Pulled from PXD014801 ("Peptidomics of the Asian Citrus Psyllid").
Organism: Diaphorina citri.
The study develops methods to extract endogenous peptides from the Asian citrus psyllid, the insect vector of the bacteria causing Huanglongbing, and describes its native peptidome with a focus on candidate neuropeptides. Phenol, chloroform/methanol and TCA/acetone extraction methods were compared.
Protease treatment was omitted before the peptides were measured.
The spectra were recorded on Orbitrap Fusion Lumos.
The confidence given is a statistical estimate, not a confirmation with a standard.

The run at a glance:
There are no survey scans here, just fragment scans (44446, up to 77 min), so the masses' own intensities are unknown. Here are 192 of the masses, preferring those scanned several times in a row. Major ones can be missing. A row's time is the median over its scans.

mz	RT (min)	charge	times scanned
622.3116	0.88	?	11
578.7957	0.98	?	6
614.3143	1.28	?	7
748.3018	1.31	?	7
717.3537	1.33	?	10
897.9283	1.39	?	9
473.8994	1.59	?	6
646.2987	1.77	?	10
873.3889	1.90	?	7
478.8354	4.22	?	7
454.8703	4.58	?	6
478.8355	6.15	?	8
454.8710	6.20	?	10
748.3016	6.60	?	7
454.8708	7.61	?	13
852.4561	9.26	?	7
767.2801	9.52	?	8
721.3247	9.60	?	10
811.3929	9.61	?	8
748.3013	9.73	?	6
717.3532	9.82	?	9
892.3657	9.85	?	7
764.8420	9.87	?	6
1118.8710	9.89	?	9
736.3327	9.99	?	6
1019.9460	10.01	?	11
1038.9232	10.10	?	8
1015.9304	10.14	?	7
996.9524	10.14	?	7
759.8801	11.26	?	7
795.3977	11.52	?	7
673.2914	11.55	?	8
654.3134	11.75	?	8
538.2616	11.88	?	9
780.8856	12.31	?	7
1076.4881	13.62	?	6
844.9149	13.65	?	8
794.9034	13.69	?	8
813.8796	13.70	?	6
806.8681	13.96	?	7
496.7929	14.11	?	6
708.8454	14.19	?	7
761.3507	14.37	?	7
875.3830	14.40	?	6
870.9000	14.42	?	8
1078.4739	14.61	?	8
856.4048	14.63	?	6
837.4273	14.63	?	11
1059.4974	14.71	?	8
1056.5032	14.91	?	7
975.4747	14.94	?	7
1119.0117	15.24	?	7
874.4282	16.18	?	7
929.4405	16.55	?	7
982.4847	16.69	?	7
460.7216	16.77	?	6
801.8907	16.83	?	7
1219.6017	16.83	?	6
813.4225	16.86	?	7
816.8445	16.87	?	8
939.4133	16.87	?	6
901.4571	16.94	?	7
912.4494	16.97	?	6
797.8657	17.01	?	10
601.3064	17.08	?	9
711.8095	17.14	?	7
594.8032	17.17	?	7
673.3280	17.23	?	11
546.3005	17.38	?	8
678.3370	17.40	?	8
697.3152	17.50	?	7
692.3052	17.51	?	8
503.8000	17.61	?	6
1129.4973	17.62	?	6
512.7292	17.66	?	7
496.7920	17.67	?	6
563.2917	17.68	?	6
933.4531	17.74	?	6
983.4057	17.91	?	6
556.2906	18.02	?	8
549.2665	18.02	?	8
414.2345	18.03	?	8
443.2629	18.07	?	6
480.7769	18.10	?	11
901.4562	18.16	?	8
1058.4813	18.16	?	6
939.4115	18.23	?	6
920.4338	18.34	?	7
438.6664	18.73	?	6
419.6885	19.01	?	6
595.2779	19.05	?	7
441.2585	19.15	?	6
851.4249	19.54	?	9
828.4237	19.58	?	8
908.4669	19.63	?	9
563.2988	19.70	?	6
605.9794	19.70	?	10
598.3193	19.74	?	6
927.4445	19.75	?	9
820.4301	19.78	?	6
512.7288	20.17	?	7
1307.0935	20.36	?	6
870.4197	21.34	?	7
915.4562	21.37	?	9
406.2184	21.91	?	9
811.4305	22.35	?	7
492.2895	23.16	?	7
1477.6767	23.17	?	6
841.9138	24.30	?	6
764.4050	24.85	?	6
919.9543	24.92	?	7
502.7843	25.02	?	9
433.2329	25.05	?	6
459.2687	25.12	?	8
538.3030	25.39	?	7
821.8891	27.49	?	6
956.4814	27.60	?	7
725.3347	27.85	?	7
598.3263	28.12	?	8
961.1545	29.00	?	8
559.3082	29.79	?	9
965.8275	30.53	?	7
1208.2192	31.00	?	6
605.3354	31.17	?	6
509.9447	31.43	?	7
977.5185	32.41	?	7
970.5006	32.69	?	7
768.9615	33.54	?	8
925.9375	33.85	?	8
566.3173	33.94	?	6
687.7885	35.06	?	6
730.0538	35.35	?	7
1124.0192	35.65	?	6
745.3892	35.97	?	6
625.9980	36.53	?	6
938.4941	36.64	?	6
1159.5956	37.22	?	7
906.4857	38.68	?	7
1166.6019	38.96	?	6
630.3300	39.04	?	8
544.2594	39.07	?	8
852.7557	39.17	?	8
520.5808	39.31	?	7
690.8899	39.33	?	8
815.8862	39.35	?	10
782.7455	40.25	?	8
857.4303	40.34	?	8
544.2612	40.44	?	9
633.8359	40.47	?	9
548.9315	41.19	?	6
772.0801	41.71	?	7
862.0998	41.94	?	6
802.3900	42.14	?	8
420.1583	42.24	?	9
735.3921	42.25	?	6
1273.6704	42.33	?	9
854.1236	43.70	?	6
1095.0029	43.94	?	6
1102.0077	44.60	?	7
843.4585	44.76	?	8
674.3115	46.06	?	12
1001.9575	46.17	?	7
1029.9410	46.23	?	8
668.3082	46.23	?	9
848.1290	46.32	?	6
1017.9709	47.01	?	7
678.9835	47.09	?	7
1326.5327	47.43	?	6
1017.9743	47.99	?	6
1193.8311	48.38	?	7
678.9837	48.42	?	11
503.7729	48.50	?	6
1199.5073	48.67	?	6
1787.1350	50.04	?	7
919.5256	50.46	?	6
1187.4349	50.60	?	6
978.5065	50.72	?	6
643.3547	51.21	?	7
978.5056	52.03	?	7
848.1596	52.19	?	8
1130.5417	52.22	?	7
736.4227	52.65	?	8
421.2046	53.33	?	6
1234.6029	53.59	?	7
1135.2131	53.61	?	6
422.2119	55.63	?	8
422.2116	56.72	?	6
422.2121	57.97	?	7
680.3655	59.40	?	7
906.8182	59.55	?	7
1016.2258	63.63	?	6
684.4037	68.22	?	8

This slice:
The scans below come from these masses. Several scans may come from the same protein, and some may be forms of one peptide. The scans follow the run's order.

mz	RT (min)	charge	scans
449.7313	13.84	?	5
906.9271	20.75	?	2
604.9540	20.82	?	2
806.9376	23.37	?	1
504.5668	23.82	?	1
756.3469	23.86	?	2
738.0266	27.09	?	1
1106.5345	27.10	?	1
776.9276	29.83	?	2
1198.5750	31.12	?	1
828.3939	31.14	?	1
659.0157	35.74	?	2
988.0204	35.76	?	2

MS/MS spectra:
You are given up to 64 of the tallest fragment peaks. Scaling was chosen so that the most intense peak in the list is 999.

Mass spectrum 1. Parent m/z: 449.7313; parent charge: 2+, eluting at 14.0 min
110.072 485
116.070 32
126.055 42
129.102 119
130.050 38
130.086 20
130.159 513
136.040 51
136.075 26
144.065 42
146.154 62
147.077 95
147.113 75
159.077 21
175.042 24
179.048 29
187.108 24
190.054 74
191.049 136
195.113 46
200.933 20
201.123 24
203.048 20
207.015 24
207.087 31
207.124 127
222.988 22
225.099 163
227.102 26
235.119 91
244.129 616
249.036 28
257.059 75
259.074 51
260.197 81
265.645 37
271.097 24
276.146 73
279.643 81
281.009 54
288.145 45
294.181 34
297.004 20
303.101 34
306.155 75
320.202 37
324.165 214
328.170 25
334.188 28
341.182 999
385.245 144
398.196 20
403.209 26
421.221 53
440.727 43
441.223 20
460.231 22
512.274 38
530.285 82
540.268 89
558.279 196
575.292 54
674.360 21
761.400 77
Match: HSVPHPPQ
Reliability: 95%
Source protein: PDZ and LIM domain protein 3 isoform X1 (LOC103517780, A0A1S3DG36)
Assigned peaks:
110.072,immonium H
130.050,y1-NH3
147.077,y1
187.108,internal-SV
195.113,internal-PP
207.087,b2-H2O
207.124,internal-PH-CO
225.099,b2
227.102,y2-NH3
235.119,internal-PH
244.129,y2
279.643,b5 2+
288.145,y5 2+
306.155,b3-H2O
324.165,b3
328.170,b6 2+
334.188,internal-VPH
341.182,y3
403.209,b4-H2O
421.221,b4
440.727,precursor-H2O 2+
441.223,precursor-NH3 2+
460.231,y4-H2O
530.285,a5
540.268,b5-H2O
558.279,b5
575.292,y5
674.360,y6
761.400,y7

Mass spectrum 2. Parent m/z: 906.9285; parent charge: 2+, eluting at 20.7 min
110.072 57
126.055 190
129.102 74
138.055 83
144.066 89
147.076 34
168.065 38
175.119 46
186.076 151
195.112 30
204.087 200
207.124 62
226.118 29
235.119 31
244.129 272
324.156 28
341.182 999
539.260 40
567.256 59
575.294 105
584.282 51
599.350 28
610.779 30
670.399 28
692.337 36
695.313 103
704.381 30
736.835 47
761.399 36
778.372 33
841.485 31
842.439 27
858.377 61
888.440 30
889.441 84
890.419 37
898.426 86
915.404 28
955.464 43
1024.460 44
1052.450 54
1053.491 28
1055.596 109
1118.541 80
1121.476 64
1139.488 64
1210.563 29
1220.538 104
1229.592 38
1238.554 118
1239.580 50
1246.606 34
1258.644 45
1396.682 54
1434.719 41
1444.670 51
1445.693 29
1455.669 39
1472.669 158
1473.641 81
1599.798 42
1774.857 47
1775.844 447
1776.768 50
Relative to scan 1, this peptide measures about 914.39 Da heavier. Recurring here: scan 1's y1, y2, y3, y5 and y7. Shifted by that mass, divided by the ion's charge: that scan's b2 to 1139.488 (b10 here), b3 to 1238.554 (b11 here), b5 to 1472.669 (b13 here), b5 2+ to 736.835 (b13 2+ here).
Match: DSINHQYGHSVPHPPQ
Reliability: 99%
Source protein: PDZ and LIM domain protein 3 isoform X1 (LOC103517780, A0A1S3DG36)
Assigned peaks:
110.072,immonium H
147.076,y1
195.112,internal-PP
207.124,internal-PH-CO
226.118,y2-H2O
235.119,internal-PH
244.129,y2
324.156,y3-NH3
341.182,y3
539.260,a5
567.256,b5
575.294,y5
610.779,b11-H2O 2+
692.337,y12 2+
695.313,b6
736.835,b13 2+
761.399,y7
858.377,b7
898.426,precursor-NH3 2+
915.404,b8
955.464,y9
1024.460,a9
1052.450,b9
1118.541,y10
1121.476,b10-H2O
1139.488,b10
1210.563,a11
1220.538,b11-H2O
1229.592,y11-NH3
1238.554,b11
1246.606,y11
1444.670,a13
1472.669,b13

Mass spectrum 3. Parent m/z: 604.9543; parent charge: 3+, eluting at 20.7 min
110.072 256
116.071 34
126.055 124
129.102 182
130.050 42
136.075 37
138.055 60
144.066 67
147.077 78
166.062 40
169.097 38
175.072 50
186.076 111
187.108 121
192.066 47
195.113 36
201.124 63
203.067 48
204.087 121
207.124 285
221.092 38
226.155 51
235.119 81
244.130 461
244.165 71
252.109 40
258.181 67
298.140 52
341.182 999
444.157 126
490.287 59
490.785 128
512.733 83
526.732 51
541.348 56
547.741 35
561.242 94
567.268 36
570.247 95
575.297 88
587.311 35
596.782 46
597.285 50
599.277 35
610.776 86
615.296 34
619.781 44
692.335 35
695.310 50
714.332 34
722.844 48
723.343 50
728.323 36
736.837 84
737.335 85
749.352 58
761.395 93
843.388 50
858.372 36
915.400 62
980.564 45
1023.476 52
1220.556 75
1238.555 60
Same neutral mass as scan 2, in a different charge state and at about the same time. Recurring here: that scan's b11, b13 2+, y1, y2, y3, y5, y7 and y12 2+.
Match: DSINHQYGHSVPHPPQ
Reliability: 99%
Source protein: PDZ and LIM domain protein 3 isoform X1 (LOC103517780, A0A1S3DG36)
Assigned peaks:
110.072,immonium H
130.050,y1-NH3
136.075,immonium Y
147.077,y1
169.097,internal-SV-H2O
175.072,a2
187.108,internal-SV
195.113,internal-PP
201.124,internal-SI
203.067,b2
207.124,internal-PH-CO
221.092,internal-YG
235.119,internal-PH
244.130,y2
252.109,internal-NH
298.140,b3-H2O
341.182,y3
526.732,b9 2+
561.242,b10-H2O 2+
570.247,b10 2+
575.297,y5
599.277,precursor-NH3 3+
610.776,b11-H2O 2+
615.296,y11-NH3 2+
619.781,b11 2+
692.335,y12 2+
695.310,b6
728.323,b13-NH3 2+
736.837,b13 2+
737.335,b13 2+ isotope
749.352,y13 2+
761.395,y7
858.372,b7
915.400,b8
1220.556,b11-H2O
1238.555,b11

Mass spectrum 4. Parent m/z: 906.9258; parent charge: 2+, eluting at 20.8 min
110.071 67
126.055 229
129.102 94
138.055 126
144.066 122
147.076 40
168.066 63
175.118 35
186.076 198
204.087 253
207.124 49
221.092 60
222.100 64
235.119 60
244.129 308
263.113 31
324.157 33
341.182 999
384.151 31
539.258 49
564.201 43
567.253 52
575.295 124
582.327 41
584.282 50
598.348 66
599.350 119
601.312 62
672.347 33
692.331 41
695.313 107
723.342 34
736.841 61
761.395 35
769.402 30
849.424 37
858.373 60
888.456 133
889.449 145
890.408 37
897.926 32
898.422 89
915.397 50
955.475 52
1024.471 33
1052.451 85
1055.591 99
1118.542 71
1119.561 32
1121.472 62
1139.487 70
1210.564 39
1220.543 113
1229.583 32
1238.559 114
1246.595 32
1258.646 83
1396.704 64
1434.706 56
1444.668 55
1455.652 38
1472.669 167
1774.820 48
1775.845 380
Same neutral mass as scan 3, in a different charge state and at about the same time. The peaks in common include that scan's b11, b13 2+, y1, y2, y3, y5, y7 and y12 2+.
Match: DSINHQYGHSVPHPPQ
Reliability: 99%
Source protein: PDZ and LIM domain protein 3 isoform X1 (LOC103517780, A0A1S3DG36)
Assigned peaks:
110.071,immonium H
147.076,y1
207.124,internal-PH-CO
221.092,internal-YG
235.119,internal-PH
244.129,y2
324.157,y3-NH3
341.182,y3
539.258,a5
567.253,b5
575.295,y5
692.331,y12 2+
695.313,b6
736.841,b13 2+
761.395,y7
858.373,b7
897.926,precursor-H2O 2+
915.397,b8
955.475,y9
1052.451,b9
1118.542,y10
1121.472,b10-H2O
1139.487,b10
1210.564,a11
1220.543,b11-H2O
1238.559,b11
1246.595,y11
1444.668,a13
1455.652,b13-NH3
1472.669,b13

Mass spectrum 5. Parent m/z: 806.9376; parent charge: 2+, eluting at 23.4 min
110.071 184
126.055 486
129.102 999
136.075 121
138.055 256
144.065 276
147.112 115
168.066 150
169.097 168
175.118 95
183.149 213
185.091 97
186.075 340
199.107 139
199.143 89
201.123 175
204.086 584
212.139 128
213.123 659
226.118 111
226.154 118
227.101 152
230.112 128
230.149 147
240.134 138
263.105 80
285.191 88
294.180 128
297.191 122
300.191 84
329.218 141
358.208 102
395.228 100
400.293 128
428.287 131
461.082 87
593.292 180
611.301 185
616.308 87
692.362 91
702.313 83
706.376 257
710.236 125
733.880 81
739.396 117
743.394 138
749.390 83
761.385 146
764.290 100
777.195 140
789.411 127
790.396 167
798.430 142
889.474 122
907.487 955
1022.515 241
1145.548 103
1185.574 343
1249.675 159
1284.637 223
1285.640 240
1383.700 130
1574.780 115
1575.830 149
Match: KTVVYDPAKSETFK
Reliability: 99%
Source protein: PDZ and LIM domain protein 3 isoform X1 (LOC103517780, A0A1S3DG36)
Assigned peaks:
129.102,y1-H2O
136.075,immonium Y
147.112,y1
212.139,b2-H2O
213.123,b2-NH3
230.149,b2
294.180,y2
297.191,internal-PAK
300.191,internal-TVV
329.218,b3
395.228,y3
400.293,a4
428.287,b4
593.292,y10 2+
611.301,y5
692.362,y12 2+
706.376,b6
733.880,b13 2+
739.396,y6
889.474,y8-H2O
907.487,y8
1022.515,y9
1185.574,y10
1284.637,y11
1285.640,y11 isotope
1383.700,y12

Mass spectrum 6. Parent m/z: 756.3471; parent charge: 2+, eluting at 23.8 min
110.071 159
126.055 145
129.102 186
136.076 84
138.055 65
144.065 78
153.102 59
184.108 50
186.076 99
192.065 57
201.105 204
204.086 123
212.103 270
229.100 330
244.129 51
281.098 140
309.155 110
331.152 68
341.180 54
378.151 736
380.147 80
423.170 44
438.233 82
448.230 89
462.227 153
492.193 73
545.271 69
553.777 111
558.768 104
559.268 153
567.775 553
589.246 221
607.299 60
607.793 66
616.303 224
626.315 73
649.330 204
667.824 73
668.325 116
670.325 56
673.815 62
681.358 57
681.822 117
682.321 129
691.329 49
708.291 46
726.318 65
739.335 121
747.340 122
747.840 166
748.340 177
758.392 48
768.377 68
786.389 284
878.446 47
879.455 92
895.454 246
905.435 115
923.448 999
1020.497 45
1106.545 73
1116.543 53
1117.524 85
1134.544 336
Match: ESYLRHHPNPMM
Reliability: 99%
Source protein: PDZ and LIM domain protein 3 isoform X1 (LOC103517780, A0A1S3DG36)
Assigned peaks:
110.071,immonium H
136.076,immonium Y
184.108,internal-PN-CO
201.105,internal-PM-CO
212.103,internal-PN
229.100,internal-PM
281.098,y2
309.155,internal-PNP
378.151,y3
380.147,b3
462.227,b7 2+
492.193,y4
558.768,b9-H2O 2+
559.268,b9-NH3 2+
567.775,b9 2+
589.246,y5
607.299,b10-H2O 2+
607.793,b10-NH3 2+
616.303,b10 2+
649.330,b5
681.822,b11 2+
682.321,b11 2+ isotope
747.340,precursor-H2O 2+
747.840,precursor-NH3 2+
748.340,precursor-NH3 2+ isotope
758.392,a6
768.377,b6-H2O
786.389,b6
895.454,a7
905.435,b7-H2O
923.448,b7
1020.497,b8
1106.545,a9
1117.524,b9-NH3
1134.544,b9

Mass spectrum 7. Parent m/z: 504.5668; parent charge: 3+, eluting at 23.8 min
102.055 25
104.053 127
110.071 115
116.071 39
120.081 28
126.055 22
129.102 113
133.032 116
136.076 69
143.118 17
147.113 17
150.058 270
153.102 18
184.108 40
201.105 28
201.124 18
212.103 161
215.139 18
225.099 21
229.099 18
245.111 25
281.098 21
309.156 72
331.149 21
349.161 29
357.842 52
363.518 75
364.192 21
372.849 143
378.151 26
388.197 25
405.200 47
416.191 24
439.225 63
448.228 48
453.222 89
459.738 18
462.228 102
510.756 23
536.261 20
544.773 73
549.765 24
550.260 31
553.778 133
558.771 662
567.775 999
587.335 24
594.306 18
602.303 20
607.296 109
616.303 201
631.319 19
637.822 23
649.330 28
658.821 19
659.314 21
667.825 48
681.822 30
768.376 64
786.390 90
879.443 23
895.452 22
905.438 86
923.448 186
The same neutral mass as scan 6, at another charge and at about the same time. Shared peaks include that scan's b6, b7, b7 2+, b9 2+, b10 2+, b11 2+, y2 and y3.
Match: ESYLRHHPNPMM
Reliability: 98%
Source protein: PDZ and LIM domain protein 3 isoform X1 (LOC103517780, A0A1S3DG36)
Assigned peaks:
102.055,a1
104.053,immonium M
110.071,immonium H
136.076,immonium Y
150.058,y1
184.108,internal-PN-CO
201.105,internal-PM-CO
212.103,internal-PN
229.099,internal-PM
281.098,y2
309.156,internal-PNP
349.161,internal-HPN
378.151,y3
453.222,b7-H2O 2+
462.228,b7 2+
510.756,b8 2+
558.771,b9-H2O 2+
567.775,b9 2+
607.296,b10-H2O 2+
616.303,b10 2+
631.319,b5-H2O
649.330,b5
681.822,b11 2+
768.376,b6-H2O
786.390,b6
895.452,a7
905.438,b7-H2O
923.448,b7

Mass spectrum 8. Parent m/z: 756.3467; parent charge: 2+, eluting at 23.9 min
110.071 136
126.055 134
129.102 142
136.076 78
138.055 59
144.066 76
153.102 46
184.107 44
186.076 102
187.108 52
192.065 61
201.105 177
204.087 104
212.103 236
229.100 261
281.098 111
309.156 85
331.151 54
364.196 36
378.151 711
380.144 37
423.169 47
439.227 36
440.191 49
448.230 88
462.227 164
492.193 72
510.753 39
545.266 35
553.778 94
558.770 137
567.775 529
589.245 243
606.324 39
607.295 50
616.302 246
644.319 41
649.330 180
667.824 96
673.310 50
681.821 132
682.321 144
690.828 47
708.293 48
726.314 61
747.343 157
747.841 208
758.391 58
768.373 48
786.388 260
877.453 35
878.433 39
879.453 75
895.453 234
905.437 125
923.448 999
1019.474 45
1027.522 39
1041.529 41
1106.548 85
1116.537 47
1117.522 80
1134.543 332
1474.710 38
The same neutral mass as scan 7, in a different charge state and at about the same time. Shared peaks include scan 7's b7, b7 2+, b8 2+, b9 2+, b10 2+, b11 2+, y2 and y3.
Match: ESYLRHHPNPMM
Reliability: 99%
Source protein: PDZ and LIM domain protein 3 isoform X1 (LOC103517780, A0A1S3DG36)
Assigned peaks:
110.071,immonium H
136.076,immonium Y
184.107,internal-PN-CO
201.105,internal-PM-CO
212.103,internal-PN
229.100,internal-PM
281.098,y2
309.156,internal-PNP
378.151,y3
380.144,b3
462.227,b7 2+
492.193,y4
510.753,b8 2+
558.770,b9-H2O 2+
567.775,b9 2+
589.245,y5
607.295,b10-H2O 2+
616.302,b10 2+
649.330,b5
673.310,b11-NH3 2+
681.821,b11 2+
682.321,b11 2+ isotope
747.343,precursor-H2O 2+
747.841,precursor-NH3 2+
758.391,a6
768.373,b6-H2O
786.388,b6
895.453,a7
905.437,b7-H2O
923.448,b7
1019.474,y8
1106.548,a9
1116.537,b9-H2O
1117.522,b9-NH3
1134.543,b9

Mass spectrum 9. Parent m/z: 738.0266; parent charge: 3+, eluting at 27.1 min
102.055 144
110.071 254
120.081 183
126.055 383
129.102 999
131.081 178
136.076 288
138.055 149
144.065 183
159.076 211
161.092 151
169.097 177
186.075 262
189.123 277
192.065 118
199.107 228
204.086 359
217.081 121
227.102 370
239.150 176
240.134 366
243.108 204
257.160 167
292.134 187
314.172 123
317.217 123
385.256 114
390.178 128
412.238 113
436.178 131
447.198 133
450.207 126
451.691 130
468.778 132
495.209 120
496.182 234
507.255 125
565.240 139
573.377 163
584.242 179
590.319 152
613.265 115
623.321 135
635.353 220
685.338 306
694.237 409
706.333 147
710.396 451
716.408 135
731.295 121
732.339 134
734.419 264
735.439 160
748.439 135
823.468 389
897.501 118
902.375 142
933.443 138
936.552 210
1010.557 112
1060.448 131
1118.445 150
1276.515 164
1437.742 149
Match: ASPGHYEFGNSELSYKQKVA
Reliability: 90%
Source protein: PDZ and LIM domain protein 3 isoform X1 (LOC103517780, A0A1S3DG36)
Assigned peaks:
102.055,immonium E
110.071,immonium H
120.081,immonium F
131.081,a2
136.076,immonium Y
159.076,b2
189.123,y2
317.217,y3
385.256,internal-KQK
412.238,y7 2+
450.207,b5
468.778,y8 2+
507.255,internal-SYKQ
565.240,b11-H2O 2+
573.377,y5
584.242,internal-PGHYE
613.265,b6
685.338,y18 3+
823.468,y7
936.552,y8
1060.448,b10
1276.515,b12

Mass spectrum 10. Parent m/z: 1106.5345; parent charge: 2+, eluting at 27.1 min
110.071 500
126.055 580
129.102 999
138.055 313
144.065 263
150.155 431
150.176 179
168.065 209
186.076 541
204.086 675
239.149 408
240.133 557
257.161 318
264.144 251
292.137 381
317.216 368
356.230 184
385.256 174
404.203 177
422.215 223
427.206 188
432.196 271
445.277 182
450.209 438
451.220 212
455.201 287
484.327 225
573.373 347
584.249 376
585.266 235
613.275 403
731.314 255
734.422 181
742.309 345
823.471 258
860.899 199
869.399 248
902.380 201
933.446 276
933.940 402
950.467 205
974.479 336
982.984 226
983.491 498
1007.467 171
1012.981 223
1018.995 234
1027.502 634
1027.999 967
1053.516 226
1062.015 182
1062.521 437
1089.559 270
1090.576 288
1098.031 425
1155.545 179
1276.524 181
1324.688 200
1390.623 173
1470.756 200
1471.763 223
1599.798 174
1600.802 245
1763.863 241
Same neutral mass as scan 9, at another charge and at about the same time. The peaks in common include that scan's b5, b6, b12, y3, y5 and y7.
Match: ASPGHYEFGNSELSYKQKVA
Reliability: 99%
Source protein: PDZ and LIM domain protein 3 isoform X1 (LOC103517780, A0A1S3DG36)
Assigned peaks:
110.071,immonium H
317.216,y3
356.230,internal-QKV
385.256,internal-KQK
422.215,a5
432.196,b5-H2O
445.277,y4
450.209,b5
455.201,internal-PGHY
484.327,internal-KQKV
573.373,y5
584.249,internal-PGHYE
613.275,b6
731.314,internal-PGHYEF
742.309,b7
823.471,y7
950.467,y16 2+
1018.995,y18-NH3 2+
1027.502,y18 2+
1027.999,y18 2+ isotope
1062.015,b19 2+
1062.521,b19 2+ isotope
1098.031,precursor-NH3 2+
1276.524,b12
1470.756,y13
1471.763,y13 isotope
1599.798,y14
1600.802,y14 isotope

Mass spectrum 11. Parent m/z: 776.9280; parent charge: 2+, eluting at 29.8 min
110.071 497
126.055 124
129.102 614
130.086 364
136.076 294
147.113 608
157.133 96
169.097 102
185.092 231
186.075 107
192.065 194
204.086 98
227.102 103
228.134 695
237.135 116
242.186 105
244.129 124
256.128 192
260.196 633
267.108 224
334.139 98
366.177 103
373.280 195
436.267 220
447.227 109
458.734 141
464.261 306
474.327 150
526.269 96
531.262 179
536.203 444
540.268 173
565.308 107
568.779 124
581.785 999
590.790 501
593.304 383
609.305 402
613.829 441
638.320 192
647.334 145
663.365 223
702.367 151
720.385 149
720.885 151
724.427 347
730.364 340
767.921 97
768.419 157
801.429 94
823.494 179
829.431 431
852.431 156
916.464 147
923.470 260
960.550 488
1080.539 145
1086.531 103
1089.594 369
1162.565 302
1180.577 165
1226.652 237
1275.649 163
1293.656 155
Match: LNVHEHVSYTLLK
Reliability: 99%
Source protein: Succinate--CoA ligase [ADP-forming] subunit beta, mitochondrial (LOC103507361, A0A1S3CXT8)
Assigned peaks:
110.071,immonium H
129.102,y1-H2O
130.086,y1-NH3
136.076,immonium Y
147.113,y1
228.134,b2
237.135,internal-VH
242.186,y2-H2O
260.196,y2
267.108,internal-HE
366.177,internal-VHE
373.280,y3
436.267,a4
458.734,b8 2+
464.261,b4
474.327,y4
531.262,b9-H2O 2+
540.268,b9 2+
565.308,a5
581.785,b10-H2O 2+
590.790,b10 2+
593.304,b5
613.829,y10 2+
647.334,b11 2+
663.365,y11 2+
702.367,a6
720.385,y12 2+
720.885,y12 2+ isotope
724.427,y6
730.364,b6
767.921,precursor-H2O 2+
768.419,precursor-NH3 2+
823.494,y7
829.431,b7
916.464,b8
960.550,y8
1089.594,y9
1162.565,b10-H2O
1180.577,b10
1226.652,y10
1275.649,b11-H2O
1293.656,b11

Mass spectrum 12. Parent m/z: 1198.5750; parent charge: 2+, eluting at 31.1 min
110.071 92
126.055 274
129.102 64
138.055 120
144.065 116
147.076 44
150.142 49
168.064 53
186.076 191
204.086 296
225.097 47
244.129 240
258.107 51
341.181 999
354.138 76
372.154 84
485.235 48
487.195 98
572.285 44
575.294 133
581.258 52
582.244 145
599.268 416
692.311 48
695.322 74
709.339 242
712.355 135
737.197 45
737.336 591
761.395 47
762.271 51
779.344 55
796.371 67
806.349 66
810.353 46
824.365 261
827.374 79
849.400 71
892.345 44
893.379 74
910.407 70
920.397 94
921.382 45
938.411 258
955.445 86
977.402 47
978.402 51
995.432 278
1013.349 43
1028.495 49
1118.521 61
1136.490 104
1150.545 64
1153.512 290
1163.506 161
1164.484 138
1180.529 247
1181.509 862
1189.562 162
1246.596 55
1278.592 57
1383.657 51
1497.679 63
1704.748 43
Compared with scan 2, the neutral mass is about 583.29 Da heavier. Recurring here: that scan's y1, y2, y3, y5, y7, y10 and y11. Moved by the same mass, divided by the ion's charge: scan 2's b5 to 1150.545 (b10 here), b6 to 1278.592 (b11 here), b13 2+ to 1028.495 (b18 2+ here).
Match: EQNIVDSINHQYGHSVPHPPQ
Reliability: 99%
Source protein: PDZ and LIM domain protein 3 isoform X1 (LOC103517780, A0A1S3DG36)
Assigned peaks:
110.071,immonium H
147.076,y1
244.129,y2
258.107,b2
341.181,y3
354.138,b3-H2O
372.154,b3
485.235,b4
575.294,y5
761.395,y7
849.400,y15 2+
1028.495,b18 2+
1118.521,y10
1150.545,b10
1189.562,precursor-H2O 2+
1246.596,y11
1278.592,b11
1383.657,y12
1497.679,y13
1704.748,b15-H2O

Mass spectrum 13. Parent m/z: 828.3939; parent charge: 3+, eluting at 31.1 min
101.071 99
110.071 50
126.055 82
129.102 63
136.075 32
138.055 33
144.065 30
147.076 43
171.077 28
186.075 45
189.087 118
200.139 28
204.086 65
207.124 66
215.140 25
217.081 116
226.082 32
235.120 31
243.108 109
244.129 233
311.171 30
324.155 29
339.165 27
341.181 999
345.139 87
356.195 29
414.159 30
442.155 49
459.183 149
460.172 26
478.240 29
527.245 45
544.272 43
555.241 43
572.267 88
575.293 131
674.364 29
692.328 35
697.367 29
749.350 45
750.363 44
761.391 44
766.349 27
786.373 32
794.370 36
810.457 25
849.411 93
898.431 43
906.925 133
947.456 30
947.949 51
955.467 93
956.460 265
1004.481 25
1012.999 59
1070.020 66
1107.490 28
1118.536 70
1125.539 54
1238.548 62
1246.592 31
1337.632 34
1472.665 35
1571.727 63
Relative to scan 12, this peptide measures about 87.02 Da heavier. The peaks in common include that scan's y1, y2, y3, y5, y7, y10, y11 and y15 2+. Moved by the same mass: scan 12's b2 to 345.139 (b3 here), b3 to 459.183 (b4 here), b4 to 572.267 (b5 here).
Match: SEQNIVDSINHQYGHSVPHPPQ
Reliability: 99%
Source protein: PDZ and LIM domain protein 3 isoform X1 (LOC103517780, A0A1S3DG36)
Assigned peaks:
101.071,immonium Q
110.071,immonium H
136.075,immonium Y
147.076,y1
189.087,a2
207.124,internal-PH-CO
217.081,b2
235.120,internal-PH
243.108,internal-QN
244.129,y2
324.155,y3-NH3
341.181,y3
345.139,b3
356.195,internal-QNI
442.155,b4-NH3
459.183,b4
478.240,y4
544.272,a5
555.241,b5-NH3
572.267,b5
575.293,y5
674.364,y6
692.328,y12 2+
749.350,y13 2+
761.391,y7
849.411,y15 2+
906.925,y16 2+
947.456,y17-H2O 2+
947.949,y17-NH3 2+
955.467,y9
956.460,y17 2+
1004.481,y18-NH3 2+
1012.999,y18 2+
1070.020,y19 2+
1118.536,y10
1125.539,y20-NH3 2+
1246.592,y11

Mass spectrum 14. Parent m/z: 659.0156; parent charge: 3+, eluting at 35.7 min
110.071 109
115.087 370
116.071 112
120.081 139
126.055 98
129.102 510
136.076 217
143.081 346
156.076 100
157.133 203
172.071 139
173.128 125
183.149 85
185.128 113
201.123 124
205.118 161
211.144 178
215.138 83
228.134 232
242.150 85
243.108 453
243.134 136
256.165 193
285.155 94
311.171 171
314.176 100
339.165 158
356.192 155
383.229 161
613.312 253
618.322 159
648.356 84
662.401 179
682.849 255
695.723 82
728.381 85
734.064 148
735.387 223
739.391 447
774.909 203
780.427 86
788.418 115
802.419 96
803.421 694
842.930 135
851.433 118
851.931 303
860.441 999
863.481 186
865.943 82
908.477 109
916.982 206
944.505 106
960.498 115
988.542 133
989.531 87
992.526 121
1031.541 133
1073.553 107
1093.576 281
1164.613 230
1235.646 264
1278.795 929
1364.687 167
Match: AAINGALEAATEKSKDLSSV
Reliability: 99%
Source protein: Pyrroline-5-carboxylate reductase (LOC103520577, A0A1S3DKT3)
Assigned peaks:
115.087,a2
143.081,b2
157.133,internal-AI-CO
172.071,internal-NG
173.128,internal-LS-CO
185.128,internal-AI
201.123,internal-LS
205.118,y2
215.138,internal-LE-CO
228.134,internal-IN
242.150,internal-GAL
243.108,internal-NGA
243.134,internal-LE
256.165,b3
285.155,internal-ING
356.192,internal-AING
618.322,y12 2+
648.356,y6
682.849,y13 2+
735.387,y7
739.391,y14 2+
774.909,y15 2+
803.421,y16 2+
851.433,y17-H2O 2+
851.931,y17-NH3 2+
860.441,y17 2+
863.481,y8
908.477,y18-NH3 2+
916.982,y18 2+
992.526,y9
1093.576,y10
1164.613,y11
1235.646,y12
1364.687,y13

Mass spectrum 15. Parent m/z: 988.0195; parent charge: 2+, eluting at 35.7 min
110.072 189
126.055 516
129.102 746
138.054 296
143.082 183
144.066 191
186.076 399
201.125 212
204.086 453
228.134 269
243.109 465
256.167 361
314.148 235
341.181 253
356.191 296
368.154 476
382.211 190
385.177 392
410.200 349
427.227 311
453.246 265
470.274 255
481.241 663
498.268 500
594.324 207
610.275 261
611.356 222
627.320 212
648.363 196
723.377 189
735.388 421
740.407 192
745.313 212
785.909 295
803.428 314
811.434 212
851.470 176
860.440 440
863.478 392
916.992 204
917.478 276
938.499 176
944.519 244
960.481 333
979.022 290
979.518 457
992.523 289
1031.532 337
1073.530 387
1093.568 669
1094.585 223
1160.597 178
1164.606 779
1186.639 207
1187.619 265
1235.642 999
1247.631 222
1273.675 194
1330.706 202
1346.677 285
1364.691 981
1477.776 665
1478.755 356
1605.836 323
The same neutral mass as scan 14, in a different charge state and at about the same time. Recurring here: that scan's y9, y10, y11, y12, y13, y16 2+, y17 2+ and y18 2+.
Match: AAINGALEAATEKSKDLSSV
Reliability: 99%
Source protein: Pyrroline-5-carboxylate reductase (LOC103520577, A0A1S3DKT3)
Assigned peaks:
143.082,b2
201.125,internal-LS
228.134,internal-IN
243.109,internal-NGA
256.167,b3
356.191,internal-AING
410.200,b5-NH3
427.227,b5
470.274,a6
481.241,b6-NH3
498.268,b6
594.324,b7-NH3
611.356,b7
648.363,y6
723.377,b8-NH3
735.388,y7
740.407,b8
785.909,b16 2+
803.428,y16 2+
811.434,b9
860.440,y17 2+
863.478,y8
916.992,y18 2+
979.022,precursor-H2O 2+
979.518,precursor-NH3 2+
992.523,y9
1093.568,y10
1164.606,y11
1235.642,y12
1346.677,y13-H2O
1364.691,y13
1477.776,y14
1605.836,y16

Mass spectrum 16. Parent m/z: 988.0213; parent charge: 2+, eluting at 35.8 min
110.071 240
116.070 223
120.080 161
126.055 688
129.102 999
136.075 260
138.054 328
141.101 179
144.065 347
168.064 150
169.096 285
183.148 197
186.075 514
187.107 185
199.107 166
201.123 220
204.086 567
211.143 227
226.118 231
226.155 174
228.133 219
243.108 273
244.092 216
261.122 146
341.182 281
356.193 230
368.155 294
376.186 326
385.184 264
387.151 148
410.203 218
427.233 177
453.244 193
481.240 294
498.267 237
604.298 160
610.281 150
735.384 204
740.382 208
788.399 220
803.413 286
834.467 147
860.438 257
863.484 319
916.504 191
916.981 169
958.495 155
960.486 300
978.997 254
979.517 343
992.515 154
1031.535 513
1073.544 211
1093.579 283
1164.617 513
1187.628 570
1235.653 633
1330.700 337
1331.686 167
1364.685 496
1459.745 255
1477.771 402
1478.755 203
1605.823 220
The same neutral mass as scan 14, in a different charge state and at about the same time. Recurring here: scan 14's y9, y10, y11, y12, y13, y16 2+, y17 2+ and y18 2+.
Match: AAINGALEAATEKSKDLSSV
Reliability: 99%
Source protein: Pyrroline-5-carboxylate reductase (LOC103520577, A0A1S3DKT3)
Assigned peaks:
187.107,y2-H2O
243.108,internal-NGA
356.193,internal-AING
410.203,b5-NH3
427.233,b5
481.240,b6-NH3
498.267,b6
735.384,y7
740.382,b8
803.413,y16 2+
860.438,y17 2+
863.484,y8
916.981,y18 2+
978.997,precursor-H2O 2+
979.517,precursor-NH3 2+
992.515,y9
1093.579,y10
1164.617,y11
1235.653,y12
1364.685,y13
1459.745,y14-H2O
1477.771,y14
1605.823,y16

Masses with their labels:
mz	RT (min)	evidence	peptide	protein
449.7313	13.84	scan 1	HSVPHPPQ	PDZ and LIM domain protein 3 isoform X1 (A0A1S3DG36)
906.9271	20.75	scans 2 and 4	DSINHQYGHSVPHPPQ	PDZ and LIM domain protein 3 isoform X1 (A0A1S3DG36)
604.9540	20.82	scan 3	DSINHQYGHSVPHPPQ	PDZ and LIM domain protein 3 isoform X1 (A0A1S3DG36)
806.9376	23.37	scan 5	KTVVYDPAKSETFK	PDZ and LIM domain protein 3 isoform X1 (A0A1S3DG36)
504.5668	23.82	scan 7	ESYLRHHPNPMM	PDZ and LIM domain protein 3 isoform X1 (A0A1S3DG36)
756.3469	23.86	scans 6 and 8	ESYLRHHPNPMM	PDZ and LIM domain protein 3 isoform X1 (A0A1S3DG36)
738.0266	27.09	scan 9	ASPGHYEFGNSELSYKQKVA	PDZ and LIM domain protein 3 isoform X1 (A0A1S3DG36)
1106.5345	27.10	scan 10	ASPGHYEFGNSELSYKQKVA	PDZ and LIM domain protein 3 isoform X1 (A0A1S3DG36)
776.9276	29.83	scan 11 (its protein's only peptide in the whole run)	LNVHEHVSYTLLK	Succinate--CoA ligase [ADP-forming] subunit beta, mitochondrial (A0A1S3CXT8) (rests on one peptide)
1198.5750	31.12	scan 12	EQNIVDSINHQYGHSVPHPPQ	PDZ and LIM domain protein 3 isoform X1 (A0A1S3DG36)
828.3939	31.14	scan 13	SEQNIVDSINHQYGHSVPHPPQ	PDZ and LIM domain protein 3 isoform X1 (A0A1S3DG36)
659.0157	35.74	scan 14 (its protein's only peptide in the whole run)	AAINGALEAATEKSKDLSSV	Pyrroline-5-carboxylate reductase (A0A1S3DKT3) (rests on one peptide)
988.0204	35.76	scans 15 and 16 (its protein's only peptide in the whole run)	AAINGALEAATEKSKDLSSV	Pyrroline-5-carboxylate reductase (A0A1S3DKT3) (rests on one peptide)

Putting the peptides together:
- Scans 1, 2, 3, 4, 5, 6, 7, 8, 9, 10, 12 and 13: 7 peptides of PDZ and LIM domain protein 3 isoform X1 (LOC103517780, A0A1S3DG36). These scans cover residues 190-201, 203-222, 254-275 and 304-317 of its 388 residues.